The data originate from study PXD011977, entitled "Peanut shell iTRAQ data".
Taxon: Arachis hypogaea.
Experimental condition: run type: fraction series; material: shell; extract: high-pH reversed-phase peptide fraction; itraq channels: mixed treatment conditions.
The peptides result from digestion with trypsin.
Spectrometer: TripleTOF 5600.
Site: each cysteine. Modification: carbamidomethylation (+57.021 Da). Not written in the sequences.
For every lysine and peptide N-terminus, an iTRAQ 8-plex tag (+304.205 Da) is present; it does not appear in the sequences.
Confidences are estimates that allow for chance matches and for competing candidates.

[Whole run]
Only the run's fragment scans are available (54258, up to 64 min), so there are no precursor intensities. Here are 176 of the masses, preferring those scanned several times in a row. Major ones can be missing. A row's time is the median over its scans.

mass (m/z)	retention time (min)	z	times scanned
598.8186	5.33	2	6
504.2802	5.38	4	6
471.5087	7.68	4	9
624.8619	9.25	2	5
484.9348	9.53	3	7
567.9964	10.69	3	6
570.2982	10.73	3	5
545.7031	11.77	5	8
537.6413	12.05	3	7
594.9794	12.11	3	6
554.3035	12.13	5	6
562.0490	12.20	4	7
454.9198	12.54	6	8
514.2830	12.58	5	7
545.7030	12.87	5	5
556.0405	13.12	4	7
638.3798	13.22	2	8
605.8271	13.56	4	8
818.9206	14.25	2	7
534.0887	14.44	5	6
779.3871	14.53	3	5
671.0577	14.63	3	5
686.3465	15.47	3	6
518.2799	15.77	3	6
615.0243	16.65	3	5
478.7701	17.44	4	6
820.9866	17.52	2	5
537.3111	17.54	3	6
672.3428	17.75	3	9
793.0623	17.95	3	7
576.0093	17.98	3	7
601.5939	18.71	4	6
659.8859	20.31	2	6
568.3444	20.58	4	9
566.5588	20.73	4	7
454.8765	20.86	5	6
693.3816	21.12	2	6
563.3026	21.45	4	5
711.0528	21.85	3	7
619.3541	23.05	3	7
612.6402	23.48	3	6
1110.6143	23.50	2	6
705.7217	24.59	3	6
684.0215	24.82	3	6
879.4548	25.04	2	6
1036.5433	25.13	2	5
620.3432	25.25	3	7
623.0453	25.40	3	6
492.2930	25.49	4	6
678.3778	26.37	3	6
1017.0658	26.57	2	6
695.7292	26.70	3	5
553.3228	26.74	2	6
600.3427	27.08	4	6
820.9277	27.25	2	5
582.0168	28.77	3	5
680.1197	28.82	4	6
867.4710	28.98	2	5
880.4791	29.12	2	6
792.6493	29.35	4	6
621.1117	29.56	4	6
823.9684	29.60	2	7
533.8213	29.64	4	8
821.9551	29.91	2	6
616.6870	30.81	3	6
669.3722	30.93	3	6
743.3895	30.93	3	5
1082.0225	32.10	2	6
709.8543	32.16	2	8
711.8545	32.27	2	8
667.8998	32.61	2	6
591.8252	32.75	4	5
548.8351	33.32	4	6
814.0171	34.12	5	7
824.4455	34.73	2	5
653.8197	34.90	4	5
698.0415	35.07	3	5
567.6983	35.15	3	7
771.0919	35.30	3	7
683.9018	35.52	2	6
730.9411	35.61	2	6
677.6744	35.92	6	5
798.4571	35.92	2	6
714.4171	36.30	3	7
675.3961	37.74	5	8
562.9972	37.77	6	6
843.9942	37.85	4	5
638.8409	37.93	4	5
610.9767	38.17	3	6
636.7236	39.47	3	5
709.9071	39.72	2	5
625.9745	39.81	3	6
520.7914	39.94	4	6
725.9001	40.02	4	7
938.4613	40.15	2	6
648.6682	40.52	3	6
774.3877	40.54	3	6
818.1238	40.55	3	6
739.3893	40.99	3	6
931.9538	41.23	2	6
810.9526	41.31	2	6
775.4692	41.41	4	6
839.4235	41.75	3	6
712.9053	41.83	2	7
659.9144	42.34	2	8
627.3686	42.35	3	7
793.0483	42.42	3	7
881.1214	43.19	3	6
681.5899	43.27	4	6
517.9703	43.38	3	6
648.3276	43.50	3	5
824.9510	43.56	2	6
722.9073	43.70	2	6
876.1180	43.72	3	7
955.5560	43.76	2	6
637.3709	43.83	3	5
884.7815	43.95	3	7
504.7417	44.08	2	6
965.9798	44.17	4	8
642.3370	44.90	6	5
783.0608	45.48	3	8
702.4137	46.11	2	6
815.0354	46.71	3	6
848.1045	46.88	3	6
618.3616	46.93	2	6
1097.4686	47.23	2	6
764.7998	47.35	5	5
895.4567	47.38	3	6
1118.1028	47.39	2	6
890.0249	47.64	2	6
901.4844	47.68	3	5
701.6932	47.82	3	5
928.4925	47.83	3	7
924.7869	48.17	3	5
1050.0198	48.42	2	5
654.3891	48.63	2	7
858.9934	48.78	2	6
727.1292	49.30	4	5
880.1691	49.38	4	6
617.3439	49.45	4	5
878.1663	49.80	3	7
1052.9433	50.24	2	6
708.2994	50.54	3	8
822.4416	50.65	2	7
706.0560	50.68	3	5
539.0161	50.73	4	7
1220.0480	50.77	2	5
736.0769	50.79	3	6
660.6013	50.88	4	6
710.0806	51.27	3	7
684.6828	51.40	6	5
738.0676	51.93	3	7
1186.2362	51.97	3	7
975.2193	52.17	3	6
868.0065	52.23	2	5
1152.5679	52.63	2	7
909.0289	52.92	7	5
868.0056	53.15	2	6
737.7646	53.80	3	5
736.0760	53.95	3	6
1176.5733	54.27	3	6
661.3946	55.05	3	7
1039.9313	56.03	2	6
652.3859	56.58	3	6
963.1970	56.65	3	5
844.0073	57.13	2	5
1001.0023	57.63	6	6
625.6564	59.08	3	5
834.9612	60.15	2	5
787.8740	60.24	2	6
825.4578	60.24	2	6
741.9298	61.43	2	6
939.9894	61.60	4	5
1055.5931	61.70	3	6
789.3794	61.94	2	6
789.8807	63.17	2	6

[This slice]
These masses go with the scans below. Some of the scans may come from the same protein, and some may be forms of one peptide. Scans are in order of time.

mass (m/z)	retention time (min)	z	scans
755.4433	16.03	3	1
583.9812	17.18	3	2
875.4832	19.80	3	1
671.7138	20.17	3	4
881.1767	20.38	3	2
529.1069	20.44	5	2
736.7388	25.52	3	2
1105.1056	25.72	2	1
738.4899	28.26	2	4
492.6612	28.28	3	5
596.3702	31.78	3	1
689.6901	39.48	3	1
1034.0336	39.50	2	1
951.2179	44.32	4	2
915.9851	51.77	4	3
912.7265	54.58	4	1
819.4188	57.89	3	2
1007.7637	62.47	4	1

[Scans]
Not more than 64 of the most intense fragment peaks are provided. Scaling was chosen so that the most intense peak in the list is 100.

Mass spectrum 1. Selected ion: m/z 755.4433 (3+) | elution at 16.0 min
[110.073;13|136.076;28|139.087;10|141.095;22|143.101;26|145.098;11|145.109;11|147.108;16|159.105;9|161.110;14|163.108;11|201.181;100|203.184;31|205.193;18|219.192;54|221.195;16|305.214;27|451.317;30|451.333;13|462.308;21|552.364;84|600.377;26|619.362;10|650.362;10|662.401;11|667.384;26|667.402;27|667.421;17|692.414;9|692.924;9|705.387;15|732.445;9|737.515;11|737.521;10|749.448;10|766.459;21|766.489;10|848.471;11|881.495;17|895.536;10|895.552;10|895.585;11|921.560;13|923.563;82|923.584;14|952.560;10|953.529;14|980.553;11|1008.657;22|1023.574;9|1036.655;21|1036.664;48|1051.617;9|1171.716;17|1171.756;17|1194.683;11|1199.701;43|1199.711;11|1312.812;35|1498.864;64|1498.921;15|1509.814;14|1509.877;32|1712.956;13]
Candidate: KGEIYLADVN[Deamidated]TK - confident
From: Mitochondrial outer membrane protein porin (Ahy_A03g010952, A0A445DP69)
Ion assignments:
m/z 136.076: immonium Y
m/z 305.214: cleaved tag
m/z 451.317: y_1
m/z 552.364: y_2
m/z 600.377: b_5^2+
m/z 650.362: y_3-17
m/z 667.384: y_3
m/z 692.414: b_7^2+
m/z 737.515: b_1
m/z 749.448: prec-18^3+
m/z 766.459: y_4
m/z 848.471: b_10-17^2+
m/z 881.495: y_5
m/z 895.585: a_3
m/z 923.584: b_3
m/z 1008.657: a_4
m/z 1036.664: b_4
m/z 1199.711: b_5
m/z 1312.812: b_6
m/z 1498.864: b_8
m/z 1509.814: y_11-18
m/z 1712.956: b_10

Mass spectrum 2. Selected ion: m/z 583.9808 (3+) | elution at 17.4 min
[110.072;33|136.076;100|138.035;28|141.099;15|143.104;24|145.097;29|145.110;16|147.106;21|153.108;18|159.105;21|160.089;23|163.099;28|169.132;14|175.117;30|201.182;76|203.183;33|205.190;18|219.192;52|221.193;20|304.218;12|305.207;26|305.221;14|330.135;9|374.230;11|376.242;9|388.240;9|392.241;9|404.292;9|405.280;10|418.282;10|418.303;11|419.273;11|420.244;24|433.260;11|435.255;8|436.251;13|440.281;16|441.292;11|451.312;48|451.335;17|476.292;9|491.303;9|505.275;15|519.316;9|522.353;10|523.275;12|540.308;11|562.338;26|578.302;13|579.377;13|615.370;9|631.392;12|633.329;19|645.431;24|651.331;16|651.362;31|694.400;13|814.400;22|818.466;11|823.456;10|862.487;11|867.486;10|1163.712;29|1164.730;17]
Candidate: MSQYLEDQK - confident
From: phosphoribosylaminoimidazole carboxylase (Ahy_B09g097121, A0A444XNG7)
Ion assignments:
m/z 136.076: immonium Y
m/z 436.251: b_1
m/z 451.312: y_1
m/z 505.275: b_2-18
m/z 523.275: b_2
m/z 562.338: y_2-17
m/z 578.302: prec-17^3+
m/z 579.377: y_2
m/z 633.329: b_3-18
m/z 651.331: b_3
m/z 694.400: y_3
m/z 814.400: b_4
m/z 823.456: y_4

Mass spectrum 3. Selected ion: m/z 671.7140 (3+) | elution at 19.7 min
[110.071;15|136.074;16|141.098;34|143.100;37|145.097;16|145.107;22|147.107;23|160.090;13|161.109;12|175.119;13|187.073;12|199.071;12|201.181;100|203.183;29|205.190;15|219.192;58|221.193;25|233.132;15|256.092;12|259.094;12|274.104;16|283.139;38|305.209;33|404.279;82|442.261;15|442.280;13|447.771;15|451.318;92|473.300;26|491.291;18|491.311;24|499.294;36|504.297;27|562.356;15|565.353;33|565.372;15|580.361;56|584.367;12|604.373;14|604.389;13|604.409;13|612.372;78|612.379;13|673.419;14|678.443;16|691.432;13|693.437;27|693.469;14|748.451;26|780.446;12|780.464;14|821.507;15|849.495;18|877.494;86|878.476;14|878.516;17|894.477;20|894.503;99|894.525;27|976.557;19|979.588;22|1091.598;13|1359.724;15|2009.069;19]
Candidate: VSLSGEVDTGAIEK - confident
From: Mitochondrial outer membrane protein porin (Ahy_A03g010952, A0A445DP69)
Ion assignments:
m/z 256.092: internal-SGE-18
m/z 274.104: internal-SGE
m/z 404.279: b_1
m/z 451.318: y_1
m/z 473.300: b_2-18
m/z 491.311: b_2
m/z 562.356: y_2-18
m/z 580.361: y_2
m/z 604.389: b_3
m/z 673.419: b_4-18
m/z 691.432: b_4
m/z 693.437: y_3
m/z 748.451: b_5
m/z 821.507: y_5
m/z 849.495: a_6
m/z 877.494: b_6
m/z 976.557: b_7
m/z 1091.598: b_8

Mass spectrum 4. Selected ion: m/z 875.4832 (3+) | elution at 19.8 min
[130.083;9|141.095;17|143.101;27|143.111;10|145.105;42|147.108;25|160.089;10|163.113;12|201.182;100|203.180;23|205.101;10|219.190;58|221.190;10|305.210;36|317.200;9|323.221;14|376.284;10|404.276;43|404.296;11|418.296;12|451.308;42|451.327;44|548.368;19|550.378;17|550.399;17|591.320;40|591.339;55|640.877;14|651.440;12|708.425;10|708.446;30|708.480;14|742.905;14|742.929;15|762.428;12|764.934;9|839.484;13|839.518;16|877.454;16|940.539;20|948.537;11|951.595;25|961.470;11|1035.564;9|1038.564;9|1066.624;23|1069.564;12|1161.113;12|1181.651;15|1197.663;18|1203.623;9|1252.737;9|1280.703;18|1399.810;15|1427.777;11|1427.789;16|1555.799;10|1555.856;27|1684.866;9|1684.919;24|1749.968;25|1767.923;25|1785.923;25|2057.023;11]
Candidate: VKDDDVFGAETMGTVK - confident
From: Phospholipase D (Ahy_Scaffold1g107167, A0A444WUT3)
Ion assignments:
m/z 305.210: cleaved tag
m/z 376.284: a_1
m/z 404.276: b_1
m/z 451.327: y_1
m/z 550.378: y_2
m/z 591.339: b_5^2+
m/z 640.877: b_6^2+
m/z 651.440: y_3
m/z 708.446: y_4
m/z 742.905: b_8^2+
m/z 839.484: y_5
m/z 940.539: y_6
m/z 951.595: b_3
m/z 1066.624: b_4
m/z 1069.564: y_7
m/z 1181.651: b_5
m/z 1197.663: y_9
m/z 1280.703: b_6
m/z 1427.789: b_7
m/z 1555.856: b_9
m/z 1684.919: b_10
m/z 1767.923: b_11-18
m/z 1785.923: b_11
m/z 2057.023: b_14-18

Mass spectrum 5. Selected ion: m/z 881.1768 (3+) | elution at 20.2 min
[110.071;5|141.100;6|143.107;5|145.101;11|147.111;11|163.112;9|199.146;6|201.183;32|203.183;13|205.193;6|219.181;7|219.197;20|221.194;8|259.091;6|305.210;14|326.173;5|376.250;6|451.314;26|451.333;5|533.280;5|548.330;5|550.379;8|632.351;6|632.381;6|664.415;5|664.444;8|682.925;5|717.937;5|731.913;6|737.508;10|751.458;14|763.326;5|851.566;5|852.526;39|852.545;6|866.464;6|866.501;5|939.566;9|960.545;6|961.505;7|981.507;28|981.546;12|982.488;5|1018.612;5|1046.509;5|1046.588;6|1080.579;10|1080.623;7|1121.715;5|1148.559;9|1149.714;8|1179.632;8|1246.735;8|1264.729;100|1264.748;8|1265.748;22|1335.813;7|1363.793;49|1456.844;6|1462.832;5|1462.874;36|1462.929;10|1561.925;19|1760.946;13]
Candidate: KDSPLDVVVVN[Deamidated]DSGGVK - fairly confident
From: Glyceraldehyde-3-phosphate dehydrogenase (Ahy_A07g034900, A0A445CD15)
Ion assignments:
m/z 305.210: cleaved tag
m/z 451.314: y_1
m/z 550.379: y_2
m/z 664.415: y_4
m/z 737.508: b_1
m/z 751.458: y_5
m/z 852.545: b_2
m/z 866.501: y_6
m/z 939.566: b_3
m/z 981.507: y_7
m/z 1018.612: b_4-18
m/z 1046.588: b_15^2+
m/z 1080.579: y_8
m/z 1121.715: a_5
m/z 1149.714: b_5
m/z 1179.632: y_9
m/z 1246.735: b_6-18
m/z 1264.729: b_6
m/z 1363.793: b_7
m/z 1462.874: b_8
m/z 1561.925: b_9

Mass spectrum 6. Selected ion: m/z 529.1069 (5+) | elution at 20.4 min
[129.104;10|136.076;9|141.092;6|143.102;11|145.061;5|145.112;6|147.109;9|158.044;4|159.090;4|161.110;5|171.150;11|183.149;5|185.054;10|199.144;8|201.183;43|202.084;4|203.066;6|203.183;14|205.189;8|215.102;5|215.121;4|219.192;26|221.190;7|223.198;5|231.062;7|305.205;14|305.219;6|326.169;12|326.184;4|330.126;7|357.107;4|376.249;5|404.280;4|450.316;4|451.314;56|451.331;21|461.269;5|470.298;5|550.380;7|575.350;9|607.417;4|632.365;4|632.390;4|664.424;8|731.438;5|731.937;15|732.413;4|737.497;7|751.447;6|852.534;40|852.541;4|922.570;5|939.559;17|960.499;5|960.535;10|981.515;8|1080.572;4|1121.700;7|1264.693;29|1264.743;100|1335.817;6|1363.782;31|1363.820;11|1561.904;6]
The same neutral mass as scan 5, in a different charge state and at about the same time. Shared peaks include that scan's b_7, b_9, y_1, y_2, y_4, y_5, y_7 and y_8.
Candidate: KDSPLDVVVVN[Deamidated]DSGGVK - fairly confident
From: Glyceraldehyde-3-phosphate dehydrogenase (Ahy_A07g034900, A0A445CD15)
Ion assignments:
m/z 326.169: internal-PLD
m/z 330.126: internal-VN[Deamidated]D
m/z 451.314: y_1
m/z 470.298: b_3^2+
m/z 550.380: y_2
m/z 575.350: b_5^2+
m/z 607.417: y_3
m/z 664.424: y_4
m/z 731.937: b_8^2+
m/z 737.497: b_1
m/z 751.447: y_5
m/z 852.541: b_2
m/z 939.559: b_3
m/z 981.515: y_7
m/z 1080.572: y_8
m/z 1264.743: b_6
m/z 1363.820: b_7
m/z 1561.904: b_9

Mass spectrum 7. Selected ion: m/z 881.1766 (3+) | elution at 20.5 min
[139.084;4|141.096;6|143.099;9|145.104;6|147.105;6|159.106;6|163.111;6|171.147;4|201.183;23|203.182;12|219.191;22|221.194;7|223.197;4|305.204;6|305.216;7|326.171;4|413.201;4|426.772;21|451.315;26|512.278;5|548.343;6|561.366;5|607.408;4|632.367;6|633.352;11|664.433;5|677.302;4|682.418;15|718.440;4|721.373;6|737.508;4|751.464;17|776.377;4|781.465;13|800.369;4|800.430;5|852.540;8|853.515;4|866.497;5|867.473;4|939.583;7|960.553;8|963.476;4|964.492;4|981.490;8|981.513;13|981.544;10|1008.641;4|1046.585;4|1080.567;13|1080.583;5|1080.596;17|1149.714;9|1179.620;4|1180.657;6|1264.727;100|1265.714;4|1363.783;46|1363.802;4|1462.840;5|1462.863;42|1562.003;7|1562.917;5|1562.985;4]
The same precursor as scan 5 and at about the same time. Recurring here: that scan's b_7, b_8, b_15^2+, y_1, y_5, y_6, y_7 and y_8.
Candidate: KDSPLDVVVVN[Deamidated]DSGGVK - fairly confident
From: Glyceraldehyde-3-phosphate dehydrogenase (Ahy_A07g034900, A0A445CD15)
Ion assignments:
m/z 326.171: internal-PLD
m/z 413.201: internal-DSPL
m/z 426.772: b_2^2+
m/z 451.315: y_1
m/z 607.408: y_3
m/z 664.433: y_4
m/z 682.418: b_7^2+
m/z 737.508: b_1
m/z 751.464: y_5
m/z 781.465: b_9^2+
m/z 852.540: b_2
m/z 866.497: y_6
m/z 939.583: b_3
m/z 964.492: y_7-17
m/z 981.513: y_7
m/z 1046.585: b_15^2+
m/z 1080.583: y_8
m/z 1149.714: b_5
m/z 1264.727: b_6
m/z 1363.802: b_7
m/z 1462.863: b_8

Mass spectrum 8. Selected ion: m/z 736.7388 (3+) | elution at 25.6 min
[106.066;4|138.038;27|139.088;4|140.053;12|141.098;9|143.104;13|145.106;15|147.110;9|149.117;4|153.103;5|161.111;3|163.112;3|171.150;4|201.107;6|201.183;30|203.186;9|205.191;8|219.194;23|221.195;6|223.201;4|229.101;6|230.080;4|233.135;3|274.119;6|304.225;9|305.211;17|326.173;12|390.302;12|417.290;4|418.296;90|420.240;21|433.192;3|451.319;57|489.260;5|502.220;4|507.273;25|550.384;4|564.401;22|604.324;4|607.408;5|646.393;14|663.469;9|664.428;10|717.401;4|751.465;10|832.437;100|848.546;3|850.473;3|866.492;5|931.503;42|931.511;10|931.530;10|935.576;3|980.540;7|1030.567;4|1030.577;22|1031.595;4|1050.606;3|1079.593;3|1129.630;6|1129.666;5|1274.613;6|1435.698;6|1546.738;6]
Against scan 6, the neutral mass is about 433.30 Da lighter. Recurring here: scan 6's y_1, y_2, y_3 and y_4.
Candidate: DSPLDVVVVNDSGGVK - fairly confident
From: Glyceraldehyde-3-phosphate dehydrogenase (Ahy_A07g034900, A0A445CD15)
Ion assignments:
m/z 305.211: cleaved tag
m/z 326.173: internal-PLD
m/z 420.240: b_1
m/z 451.319: y_1
m/z 489.260: b_2-18
m/z 507.273: b_2
m/z 550.384: y_2
m/z 604.324: b_3
m/z 607.408: y_3
m/z 664.428: y_4
m/z 717.401: b_4
m/z 751.465: y_5
m/z 832.437: b_5
m/z 866.492: y_6
m/z 931.503: b_6
m/z 980.540: y_7
m/z 1030.577: b_7
m/z 1079.593: y_8
m/z 1129.630: b_8

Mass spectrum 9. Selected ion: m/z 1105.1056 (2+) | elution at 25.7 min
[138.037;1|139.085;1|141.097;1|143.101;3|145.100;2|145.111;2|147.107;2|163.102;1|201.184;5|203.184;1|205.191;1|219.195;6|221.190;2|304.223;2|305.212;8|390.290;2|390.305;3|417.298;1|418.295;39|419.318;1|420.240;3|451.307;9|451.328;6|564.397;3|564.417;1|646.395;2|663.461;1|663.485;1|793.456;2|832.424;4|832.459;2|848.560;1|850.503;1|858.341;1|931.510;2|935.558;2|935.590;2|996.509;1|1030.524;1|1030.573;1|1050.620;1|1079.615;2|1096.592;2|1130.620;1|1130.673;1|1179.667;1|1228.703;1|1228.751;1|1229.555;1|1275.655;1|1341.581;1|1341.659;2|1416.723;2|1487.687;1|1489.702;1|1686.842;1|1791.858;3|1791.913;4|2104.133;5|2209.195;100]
Candidate: no confident match

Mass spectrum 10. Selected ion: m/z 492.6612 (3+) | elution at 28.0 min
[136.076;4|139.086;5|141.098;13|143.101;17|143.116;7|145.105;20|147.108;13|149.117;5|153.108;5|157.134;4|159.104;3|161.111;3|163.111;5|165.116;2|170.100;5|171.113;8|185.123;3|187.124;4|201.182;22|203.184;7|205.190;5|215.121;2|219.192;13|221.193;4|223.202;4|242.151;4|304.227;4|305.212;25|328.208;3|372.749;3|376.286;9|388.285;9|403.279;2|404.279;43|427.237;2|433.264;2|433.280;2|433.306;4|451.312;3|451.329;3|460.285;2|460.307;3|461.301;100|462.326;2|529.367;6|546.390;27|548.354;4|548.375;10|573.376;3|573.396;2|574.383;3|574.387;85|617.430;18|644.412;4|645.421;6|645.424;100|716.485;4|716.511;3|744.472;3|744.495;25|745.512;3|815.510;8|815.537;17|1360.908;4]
Candidate: VGLAVALKP - confident
From: Mitochondrial outer membrane protein porin (Ahy_A03g010952, A0A445DP69)
Ion assignments:
m/z 143.116: internal-GL-28
m/z 171.113: internal-GL
m/z 242.151: internal-GLA
m/z 305.212: cleaved tag
m/z 376.286: a_1
m/z 404.279: b_1
m/z 433.306: a_2
m/z 461.301: b_2
m/z 546.390: a_3
m/z 548.375: y_2
m/z 574.387: b_3
m/z 617.430: a_4
m/z 645.424: b_4
m/z 744.495: b_5
m/z 815.537: b_6
m/z 1360.908: b_8

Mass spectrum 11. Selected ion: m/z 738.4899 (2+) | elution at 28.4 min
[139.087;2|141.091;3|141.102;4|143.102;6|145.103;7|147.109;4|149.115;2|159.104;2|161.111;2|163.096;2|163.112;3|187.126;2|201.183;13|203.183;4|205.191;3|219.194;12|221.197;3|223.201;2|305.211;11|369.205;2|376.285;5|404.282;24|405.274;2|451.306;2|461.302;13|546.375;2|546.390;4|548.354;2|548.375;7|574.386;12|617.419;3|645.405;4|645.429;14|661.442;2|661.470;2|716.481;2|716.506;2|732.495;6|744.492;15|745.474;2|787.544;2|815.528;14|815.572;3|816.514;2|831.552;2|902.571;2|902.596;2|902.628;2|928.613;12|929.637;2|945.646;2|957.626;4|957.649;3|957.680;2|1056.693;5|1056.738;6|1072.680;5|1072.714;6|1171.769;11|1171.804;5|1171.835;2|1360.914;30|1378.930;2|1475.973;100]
The same neutral mass as scan 10, at another charge and at about the same time. The peaks in common include that scan's b_1, b_2, b_3, b_4, b_5, b_6, b_8 and y_2.
Candidate: VGLAVALKP - confident
From: Mitochondrial outer membrane protein porin (Ahy_A03g010952, A0A445DP69)
Ion assignments:
m/z 305.211: cleaved tag
m/z 376.285: a_1
m/z 404.282: b_1
m/z 461.302: b_2
m/z 546.390: a_3
m/z 548.375: y_2
m/z 574.386: b_3
m/z 645.429: b_4
m/z 732.495: y_4
m/z 744.492: b_5
m/z 815.528: b_6
m/z 831.552: y_5
m/z 902.596: y_6
m/z 928.613: b_7
m/z 1072.714: y_8
m/z 1360.914: b_8
m/z 1475.973: prec

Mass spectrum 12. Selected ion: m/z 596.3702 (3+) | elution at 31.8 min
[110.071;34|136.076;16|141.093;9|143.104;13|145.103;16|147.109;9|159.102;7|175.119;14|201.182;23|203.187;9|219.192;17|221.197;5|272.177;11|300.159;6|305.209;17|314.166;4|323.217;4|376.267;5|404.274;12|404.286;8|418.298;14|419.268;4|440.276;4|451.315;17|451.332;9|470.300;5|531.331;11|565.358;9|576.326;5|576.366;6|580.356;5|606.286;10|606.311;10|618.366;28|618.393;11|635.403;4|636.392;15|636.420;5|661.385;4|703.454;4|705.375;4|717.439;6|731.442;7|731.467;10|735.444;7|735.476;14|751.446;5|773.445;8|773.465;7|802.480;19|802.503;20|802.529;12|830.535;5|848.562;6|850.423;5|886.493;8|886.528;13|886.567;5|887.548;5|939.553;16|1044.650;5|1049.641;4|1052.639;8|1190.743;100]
Candidate: VVDLAHLVANK - confident
From: Glyceraldehyde-3-phosphate dehydrogenase (Ahy_A07g034900, A0A445CD15)
Ion assignments:
m/z 110.071: immonium H
m/z 300.159: internal-DLA
m/z 404.286: b_1
m/z 451.315: y_1
m/z 565.358: y_2
m/z 576.366: b_8^2+
m/z 618.366: b_3
m/z 618.393: y_3-18
m/z 636.392: y_3
m/z 731.467: b_4
m/z 735.476: y_4
m/z 802.503: b_5
m/z 848.562: y_5
m/z 939.553: b_6
m/z 1052.639: b_7

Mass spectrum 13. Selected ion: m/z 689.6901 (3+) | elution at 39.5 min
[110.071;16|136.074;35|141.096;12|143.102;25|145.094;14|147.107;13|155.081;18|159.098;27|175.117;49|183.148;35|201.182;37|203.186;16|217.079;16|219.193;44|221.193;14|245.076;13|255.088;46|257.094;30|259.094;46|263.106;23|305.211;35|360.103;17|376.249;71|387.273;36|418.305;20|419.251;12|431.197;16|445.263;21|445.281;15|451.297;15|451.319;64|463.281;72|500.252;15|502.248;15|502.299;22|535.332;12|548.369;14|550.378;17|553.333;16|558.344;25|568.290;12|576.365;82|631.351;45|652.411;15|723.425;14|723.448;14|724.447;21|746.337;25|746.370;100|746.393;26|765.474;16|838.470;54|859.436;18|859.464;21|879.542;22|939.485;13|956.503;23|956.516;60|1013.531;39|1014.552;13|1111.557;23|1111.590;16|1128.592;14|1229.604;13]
Candidate: ASLFDTDGPIDEDVLR - confident
From: Hexosyltransferase (Ahy_A10g047338, A0A445B294)
Ion assignments:
m/z 155.081: internal-GP
m/z 175.117: y_1
m/z 245.076: internal-DE
m/z 305.211: cleaved tag
m/z 360.103: internal-DED
m/z 376.249: b_1
m/z 387.273: y_3
m/z 445.263: b_2-18
m/z 463.281: b_2
m/z 502.299: y_4
m/z 548.369: a_3
m/z 576.365: b_3
m/z 631.351: y_5
m/z 723.425: b_4
m/z 746.337: y_13^2+
m/z 746.370: y_6
m/z 838.470: b_5
m/z 859.464: y_7
m/z 939.485: y_8-17
m/z 956.503: y_8
m/z 1013.531: y_9
m/z 1111.557: b_8
m/z 1229.604: y_11

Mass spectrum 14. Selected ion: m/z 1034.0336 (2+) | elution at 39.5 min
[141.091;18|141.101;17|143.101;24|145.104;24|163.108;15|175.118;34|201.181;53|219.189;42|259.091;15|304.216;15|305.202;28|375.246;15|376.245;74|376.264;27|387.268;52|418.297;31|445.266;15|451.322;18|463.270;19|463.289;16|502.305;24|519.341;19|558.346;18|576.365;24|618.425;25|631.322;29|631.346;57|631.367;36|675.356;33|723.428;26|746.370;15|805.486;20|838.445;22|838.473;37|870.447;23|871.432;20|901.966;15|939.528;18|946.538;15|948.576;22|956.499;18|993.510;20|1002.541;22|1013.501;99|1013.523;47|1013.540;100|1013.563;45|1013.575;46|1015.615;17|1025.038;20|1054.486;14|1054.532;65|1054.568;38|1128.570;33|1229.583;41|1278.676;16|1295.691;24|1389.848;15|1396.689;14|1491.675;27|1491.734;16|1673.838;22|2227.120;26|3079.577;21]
Same neutral mass as scan 13, in a different charge state and at about the same time. Shared peaks include that scan's y_1, y_3, y_4, y_5, y_6, y_8, y_9 and y_11.
Candidate: ASLFDTDGPIDEDVLR - confident
From: Hexosyltransferase (Ahy_A10g047338, A0A445B294)
Ion assignments:
m/z 175.118: y_1
m/z 376.245: b_1
m/z 387.268: y_3
m/z 445.266: b_2-18
m/z 463.289: b_2
m/z 502.305: y_4
m/z 558.346: b_3-18
m/z 576.365: b_3
m/z 631.346: y_5
m/z 723.428: b_4
m/z 746.370: y_6
m/z 838.473: b_5
m/z 956.499: y_8
m/z 1013.523: y_9
m/z 1025.038: prec-18^2+
m/z 1054.532: b_7
m/z 1128.570: y_10
m/z 1229.583: y_11
m/z 1491.675: y_13

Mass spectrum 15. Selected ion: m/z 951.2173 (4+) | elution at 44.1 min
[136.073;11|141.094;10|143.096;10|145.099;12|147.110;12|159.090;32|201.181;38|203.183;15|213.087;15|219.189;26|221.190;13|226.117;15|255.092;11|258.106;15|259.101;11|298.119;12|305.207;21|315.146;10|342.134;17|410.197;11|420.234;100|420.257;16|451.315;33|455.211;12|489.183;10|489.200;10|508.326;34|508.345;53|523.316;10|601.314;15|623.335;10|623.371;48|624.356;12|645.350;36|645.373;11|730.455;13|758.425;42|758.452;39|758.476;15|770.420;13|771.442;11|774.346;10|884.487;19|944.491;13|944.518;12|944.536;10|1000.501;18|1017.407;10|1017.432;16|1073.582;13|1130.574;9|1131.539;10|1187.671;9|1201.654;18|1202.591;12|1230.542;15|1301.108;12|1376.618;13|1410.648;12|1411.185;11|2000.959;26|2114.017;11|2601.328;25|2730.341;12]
Candidate: DPQIWQEPDEFIPERFEDNEVNFN[Deamidated]GK - fairly confident
From: Cytochrome P450 (Ahy_A03g013984, A0A445DWL9)
Ion assignments:
m/z 159.090: immonium W
m/z 420.234: b_1
m/z 451.315: y_1
m/z 489.200: internal-PDEF
m/z 508.345: y_2
m/z 623.371: y_3
m/z 645.350: b_3
m/z 758.425: b_4
m/z 770.420: y_4
m/z 774.346: internal-PERFED
m/z 884.487: y_5
m/z 944.518: b_5
m/z 1000.501: y_14^2+
m/z 1130.574: y_16^2+
m/z 1301.108: y_19^2+

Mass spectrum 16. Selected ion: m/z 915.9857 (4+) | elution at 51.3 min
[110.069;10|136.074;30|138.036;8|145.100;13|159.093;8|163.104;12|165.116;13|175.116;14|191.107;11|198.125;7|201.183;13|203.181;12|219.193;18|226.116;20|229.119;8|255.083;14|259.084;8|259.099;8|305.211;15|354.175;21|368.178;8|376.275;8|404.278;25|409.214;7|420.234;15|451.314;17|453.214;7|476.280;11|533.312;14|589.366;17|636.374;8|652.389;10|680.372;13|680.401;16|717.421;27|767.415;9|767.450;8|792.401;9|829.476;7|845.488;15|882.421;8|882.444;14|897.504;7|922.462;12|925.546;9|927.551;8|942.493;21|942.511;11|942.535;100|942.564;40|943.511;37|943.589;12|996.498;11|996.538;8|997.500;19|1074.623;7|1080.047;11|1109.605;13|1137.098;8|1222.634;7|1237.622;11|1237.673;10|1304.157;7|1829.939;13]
Candidate: VEFSN[Deamidated]NLQILDLSHN[Deamidated]QIYGNIPQQLTTVR - tentative or VEFSN[Deamidated]NLQILDLSHNQ[Deamidated]IYGNIPQQLTTVR - doubtful or VEFSN[Deamidated]NLQILDLSHNQIYGNIPQQLTTVR with an M+1 precursor - doubtful or VEFSN[Deamidated]NLQILDLSHNQIYGN[Deamidated]IPQQLTTVR - doubtful
From: Leucine-rich repeat-containing N-terminal plant-type domain-containing protein (Ahy_A03g010481, A0A445DME8)
Ion assignments for the leading candidate:
m/z 110.069: immonium H
m/z 136.074: immonium Y
m/z 175.116: y_1
m/z 305.211: cleaved tag
m/z 354.175: internal-PQQ
m/z 404.278: b_1
m/z 476.280: y_4
m/z 533.312: b_2
m/z 589.366: y_5
m/z 652.389: a_3
m/z 680.401: b_3
m/z 717.421: y_6
m/z 767.415: b_4
m/z 845.488: y_7
m/z 882.444: b_5
m/z 942.535: y_8
m/z 996.498: b_6
m/z 1080.047: b_16^2+
m/z 1237.622: b_8

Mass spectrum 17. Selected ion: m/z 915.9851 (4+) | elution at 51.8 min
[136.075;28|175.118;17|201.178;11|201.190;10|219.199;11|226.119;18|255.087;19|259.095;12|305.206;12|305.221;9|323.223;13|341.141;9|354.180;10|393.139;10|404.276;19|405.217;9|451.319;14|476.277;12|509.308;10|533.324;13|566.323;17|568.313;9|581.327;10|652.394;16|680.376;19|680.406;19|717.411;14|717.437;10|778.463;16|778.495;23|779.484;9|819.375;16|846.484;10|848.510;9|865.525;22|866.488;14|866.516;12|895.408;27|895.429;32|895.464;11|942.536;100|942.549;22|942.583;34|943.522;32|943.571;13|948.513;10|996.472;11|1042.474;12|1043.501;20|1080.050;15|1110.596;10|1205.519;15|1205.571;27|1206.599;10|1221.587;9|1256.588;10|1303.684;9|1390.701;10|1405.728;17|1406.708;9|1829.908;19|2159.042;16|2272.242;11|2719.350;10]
Candidate: VEFSN[Deamidated]N[Deamidated]LQILDLSHNQIYGNIPQQLTTVR - doubtful or VEFSNN[Deamidated]LQILDLSHN[Deamidated]QIYGNIPQQLTTVR - doubtful or VEFSN[Deamidated]NLQILDLSHN[Deamidated]QIYGNIPQQLTTVR - doubtful or VEFSNN[Deamidated]LQ[Deamidated]ILDLSHNQIYGNIPQQLTTVR - doubtful
The peaks do not settle the modification site.
From: Leucine-rich repeat-containing N-terminal plant-type domain-containing protein (Ahy_A03g010481, A0A445DME8), if the peptide is right
Ion assignments for the leading candidate:
m/z 136.075: immonium Y
m/z 175.118: y_1
m/z 354.180: internal-PQQ
m/z 404.276: b_1
m/z 476.277: y_4
m/z 533.324: b_2
m/z 568.313: internal-PQQLT
m/z 652.394: a_3
m/z 680.406: b_3
m/z 717.437: y_6
m/z 942.536: y_8
m/z 1080.050: b_16^2+
m/z 1221.587: b_8-17
m/z 2719.350: b_21

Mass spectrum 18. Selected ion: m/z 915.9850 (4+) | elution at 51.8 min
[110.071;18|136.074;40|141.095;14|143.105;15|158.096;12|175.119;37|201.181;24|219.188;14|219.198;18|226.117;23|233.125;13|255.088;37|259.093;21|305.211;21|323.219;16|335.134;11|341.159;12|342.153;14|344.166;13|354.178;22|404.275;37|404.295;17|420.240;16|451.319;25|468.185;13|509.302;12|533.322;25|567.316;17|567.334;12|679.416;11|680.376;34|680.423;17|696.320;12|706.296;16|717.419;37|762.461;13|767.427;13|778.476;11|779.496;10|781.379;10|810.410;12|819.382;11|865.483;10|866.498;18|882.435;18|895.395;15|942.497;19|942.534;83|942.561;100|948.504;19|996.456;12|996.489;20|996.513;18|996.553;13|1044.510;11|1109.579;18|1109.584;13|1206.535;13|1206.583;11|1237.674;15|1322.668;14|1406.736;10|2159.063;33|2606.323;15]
Candidate: VEFSN[Deamidated]NLQILDLSHN[Deamidated]QIYGNIPQQLTTVR - doubtful or VEFSN[Deamidated]NLQILDLSHNQIYGNIPQQLTTVR with an M+1 precursor - doubtful or VEFSN[Deamidated]NLQILDLSHNQIYGN[Deamidated]IPQQLTTVR - doubtful or VEFSN[Deamidated]NLQILDLSHNQ[Deamidated]IYGNIPQQLTTVR - doubtful
From: Leucine-rich repeat-containing N-terminal plant-type domain-containing protein (Ahy_A03g010481, A0A445DME8), if the peptide is right
Ion assignments for the leading candidate:
m/z 110.071: immonium H
m/z 136.074: immonium Y
m/z 175.119: y_1
m/z 305.211: cleaved tag
m/z 335.134: internal-YGN
m/z 354.178: internal-PQQ
m/z 404.275: b_1
m/z 468.185: internal-SHN[Deamidated]Q
m/z 533.322: b_2
m/z 717.419: y_6
m/z 767.427: b_4
m/z 882.435: b_5
m/z 942.534: y_8
m/z 996.489: b_6
m/z 1109.579: b_7
m/z 2159.063: b_16
m/z 2606.323: b_20

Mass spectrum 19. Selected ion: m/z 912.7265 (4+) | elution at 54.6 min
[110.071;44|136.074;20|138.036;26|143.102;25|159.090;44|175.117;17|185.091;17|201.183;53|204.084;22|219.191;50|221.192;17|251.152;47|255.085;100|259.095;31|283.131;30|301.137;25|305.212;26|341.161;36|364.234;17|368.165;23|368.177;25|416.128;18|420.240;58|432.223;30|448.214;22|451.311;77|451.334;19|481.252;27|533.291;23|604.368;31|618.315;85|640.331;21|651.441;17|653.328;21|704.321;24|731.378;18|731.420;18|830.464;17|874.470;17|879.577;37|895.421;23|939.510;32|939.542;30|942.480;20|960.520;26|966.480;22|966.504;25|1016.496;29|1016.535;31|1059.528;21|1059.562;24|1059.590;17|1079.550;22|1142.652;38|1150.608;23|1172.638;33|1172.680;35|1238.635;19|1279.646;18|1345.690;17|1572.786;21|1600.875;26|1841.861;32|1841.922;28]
Candidate: DPN[Deamidated]GISAVIPGWFSEISPM[Oxidation]WPGEAHSLK - doubtful
From: spermidine synthase (Ahy_A05g025310, A0A445D8G8), if the peptide is right
Ion assignments:
m/z 110.071: immonium H
m/z 159.090: immonium W
m/z 305.212: cleaved tag
m/z 341.161: internal-PGW
m/z 420.240: b_1
m/z 451.311: y_1
m/z 651.441: y_3
m/z 942.480: b_7-18
m/z 1059.528: y_16-18^2+
m/z 1059.562: b_8
m/z 1142.652: y_8
m/z 1172.638: b_9
m/z 1238.635: y_19^2+
m/z 1572.786: y_11

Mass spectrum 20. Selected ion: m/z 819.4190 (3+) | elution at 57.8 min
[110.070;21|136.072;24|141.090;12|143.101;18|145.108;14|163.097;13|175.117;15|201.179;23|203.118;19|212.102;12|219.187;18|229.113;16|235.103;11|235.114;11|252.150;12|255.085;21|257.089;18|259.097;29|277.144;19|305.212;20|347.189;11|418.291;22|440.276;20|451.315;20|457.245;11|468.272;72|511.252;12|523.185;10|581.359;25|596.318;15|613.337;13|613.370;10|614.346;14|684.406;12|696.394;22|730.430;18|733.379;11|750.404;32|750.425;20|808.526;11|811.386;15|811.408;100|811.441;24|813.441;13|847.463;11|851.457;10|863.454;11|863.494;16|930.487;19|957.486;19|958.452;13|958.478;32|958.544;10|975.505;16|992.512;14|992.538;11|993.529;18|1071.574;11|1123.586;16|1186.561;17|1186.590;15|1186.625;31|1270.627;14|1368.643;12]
Candidate: YIDDFIDFMEIHRPNIN - fairly confident
From: Glycosyltransferase (Ahy_B04g073386, A0A444ZQA9)
Ion assignments:
m/z 110.070: immonium H
m/z 212.102: internal-PN
m/z 305.212: cleaved tag
m/z 440.276: a_1
m/z 457.245: y_4
m/z 468.272: b_1
m/z 523.185: internal-DFME
m/z 581.359: b_2
m/z 596.318: y_5-17
m/z 613.337: y_5
m/z 696.394: b_3
m/z 733.379: y_6-17
m/z 750.404: y_6
m/z 811.408: b_4
m/z 863.494: y_7
m/z 930.487: a_5
m/z 958.478: b_5
m/z 975.505: y_8-17
m/z 992.538: y_8
m/z 1071.574: b_6
m/z 1123.586: y_9
m/z 1186.590: b_7
m/z 1270.627: y_10
m/z 1368.643: y_11-17

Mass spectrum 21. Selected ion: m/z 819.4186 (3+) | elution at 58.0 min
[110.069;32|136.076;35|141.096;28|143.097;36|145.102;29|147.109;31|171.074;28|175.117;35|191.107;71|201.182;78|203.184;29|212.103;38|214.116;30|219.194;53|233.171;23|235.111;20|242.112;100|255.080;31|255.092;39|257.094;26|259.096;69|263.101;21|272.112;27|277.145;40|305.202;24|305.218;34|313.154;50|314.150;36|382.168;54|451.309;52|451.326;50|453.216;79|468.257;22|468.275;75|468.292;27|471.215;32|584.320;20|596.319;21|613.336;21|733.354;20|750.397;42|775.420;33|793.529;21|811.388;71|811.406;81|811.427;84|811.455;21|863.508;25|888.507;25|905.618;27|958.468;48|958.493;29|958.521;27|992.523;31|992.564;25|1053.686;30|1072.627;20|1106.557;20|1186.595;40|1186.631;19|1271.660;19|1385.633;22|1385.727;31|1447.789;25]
The same precursor as scan 20 and at about the same time. Recurring here: that scan's b_1, b_4, b_5, b_7, y_5, y_6 and y_8.
Candidate: YIDDFIDFMEIHRPNIN - fairly confident
From: Glycosyltransferase (Ahy_B04g073386, A0A444ZQA9)
Ion assignments:
m/z 110.069: immonium H
m/z 136.076: immonium Y
m/z 468.275: b_1
m/z 596.319: y_5-17
m/z 613.336: y_5
m/z 750.397: y_6
m/z 811.406: b_4
m/z 958.493: b_5
m/z 992.523: y_8
m/z 1106.557: y_9-17
m/z 1186.595: b_7

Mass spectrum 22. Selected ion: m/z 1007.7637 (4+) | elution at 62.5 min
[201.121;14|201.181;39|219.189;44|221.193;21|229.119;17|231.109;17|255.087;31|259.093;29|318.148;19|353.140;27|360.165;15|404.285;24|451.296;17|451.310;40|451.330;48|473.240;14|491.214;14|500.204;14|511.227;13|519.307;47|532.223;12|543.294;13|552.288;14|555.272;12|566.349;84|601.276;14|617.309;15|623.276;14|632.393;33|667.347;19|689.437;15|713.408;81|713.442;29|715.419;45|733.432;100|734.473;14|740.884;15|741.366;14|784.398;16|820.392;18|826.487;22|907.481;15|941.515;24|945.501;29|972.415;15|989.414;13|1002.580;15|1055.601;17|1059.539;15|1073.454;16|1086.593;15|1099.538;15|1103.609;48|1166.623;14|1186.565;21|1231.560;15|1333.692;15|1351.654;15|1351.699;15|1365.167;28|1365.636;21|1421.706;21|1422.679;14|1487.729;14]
Candidate: VDLTPDGTFTFSATAGAEDHLYDLMLDLFDK with an M+1 precursor - fairly confident
From: Co-chaperone protein p23 (Ahy_A02g005066, A0A445E5M1)
Ion assignments:
m/z 201.121: internal-DL-28
m/z 229.119: internal-DL
m/z 404.285: b_1
m/z 451.310: y_1
m/z 473.240: internal-DLML
m/z 491.214: internal-DLFD
m/z 519.307: b_2
m/z 566.349: y_2
m/z 632.393: b_3
m/z 713.408: y_3
m/z 715.419: b_4-18
m/z 733.432: b_4
m/z 826.487: y_4
m/z 941.515: y_5
m/z 945.501: b_6
m/z 1103.609: b_8
m/z 1333.692: b_10-18
m/z 1351.699: b_10
m/z 1365.167: b_23^2+
m/z 1421.706: b_24^2+

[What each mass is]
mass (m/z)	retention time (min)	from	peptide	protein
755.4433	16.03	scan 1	KGEIYLADVN[Deamidated]TK	Mitochondrial outer membrane protein porin (A0A445DP69)
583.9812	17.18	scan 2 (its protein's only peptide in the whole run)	MSQYLEDQK	phosphoribosylaminoimidazole carboxylase (A0A444XNG7) (rests on one peptide)
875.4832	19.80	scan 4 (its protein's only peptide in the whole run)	VKDDDVFGAETMGTVK	Phospholipase D (A0A444WUT3) (rests on one peptide)
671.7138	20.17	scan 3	VSLSGEVDTGAIEK	Mitochondrial outer membrane protein porin (A0A445DP69)
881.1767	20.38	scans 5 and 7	KDSPLDVVVVN[Deamidated]DSGGVK	Glyceraldehyde-3-phosphate dehydrogenase (A0A445CD15)
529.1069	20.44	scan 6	KDSPLDVVVVN[Deamidated]DSGGVK	Glyceraldehyde-3-phosphate dehydrogenase (A0A445CD15)
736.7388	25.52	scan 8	DSPLDVVVVNDSGGVK	Glyceraldehyde-3-phosphate dehydrogenase (A0A445CD15)
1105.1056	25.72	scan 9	unlabelled	-
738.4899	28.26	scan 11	VGLAVALKP	Mitochondrial outer membrane protein porin (A0A445DP69)
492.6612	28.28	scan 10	VGLAVALKP	Mitochondrial outer membrane protein porin (A0A445DP69)
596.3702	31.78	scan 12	VVDLAHLVANK	Glyceraldehyde-3-phosphate dehydrogenase (A0A445CD15)
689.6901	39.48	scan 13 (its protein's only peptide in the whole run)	ASLFDTDGPIDEDVLR	Hexosyltransferase (A0A445B294) (rests on one peptide)
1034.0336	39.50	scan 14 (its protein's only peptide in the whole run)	ASLFDTDGPIDEDVLR	Hexosyltransferase (A0A445B294) (rests on one peptide)
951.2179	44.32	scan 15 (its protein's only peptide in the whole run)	DPQIWQEPDEFIPERFEDNEVNFN[Deamidated]GK	Cytochrome P450 (A0A445DWL9) (rests on one peptide)
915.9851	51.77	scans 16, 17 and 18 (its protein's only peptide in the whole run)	VEFSN[Deamidated]NLQILDLSHN[Deamidated]QIYGNIPQQLTTVR (modification uncertain)	Leucine-rich repeat-containing N-terminal plant-type domain-containing protein (A0A445DME8) (rests on one peptide)
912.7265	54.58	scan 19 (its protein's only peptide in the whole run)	DPN[Deamidated]GISAVIPGWFSEISPM[Oxidation]WPGEAHSLK (only a guess)	spermidine synthase (A0A445D8G8), if the peptide is right (rests on one peptide)
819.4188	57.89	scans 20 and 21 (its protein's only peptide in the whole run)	YIDDFIDFMEIHRPNIN	Glycosyltransferase (A0A444ZQA9) (rests on one peptide)
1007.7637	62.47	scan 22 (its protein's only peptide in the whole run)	VDLTPDGTFTFSATAGAEDHLYDLMLDLFDK with an M+1 precursor	Co-chaperone protein p23 (A0A445E5M1) (rests on one peptide)

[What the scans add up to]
- Scans 1, 3, 10 and 11: 3 peptides of Mitochondrial outer membrane protein porin (Ahy_A03g010952, A0A445DP69). These scans cover residues 107-118, 310-323 and 327-335 of its 335 residues.
- Scans 5, 6, 7, 8 and 12: 3 peptides of Glyceraldehyde-3-phosphate dehydrogenase (Ahy_A07g034900, A0A445CD15). These scans cover residues 108-124 and 411-421 of its 452 residues.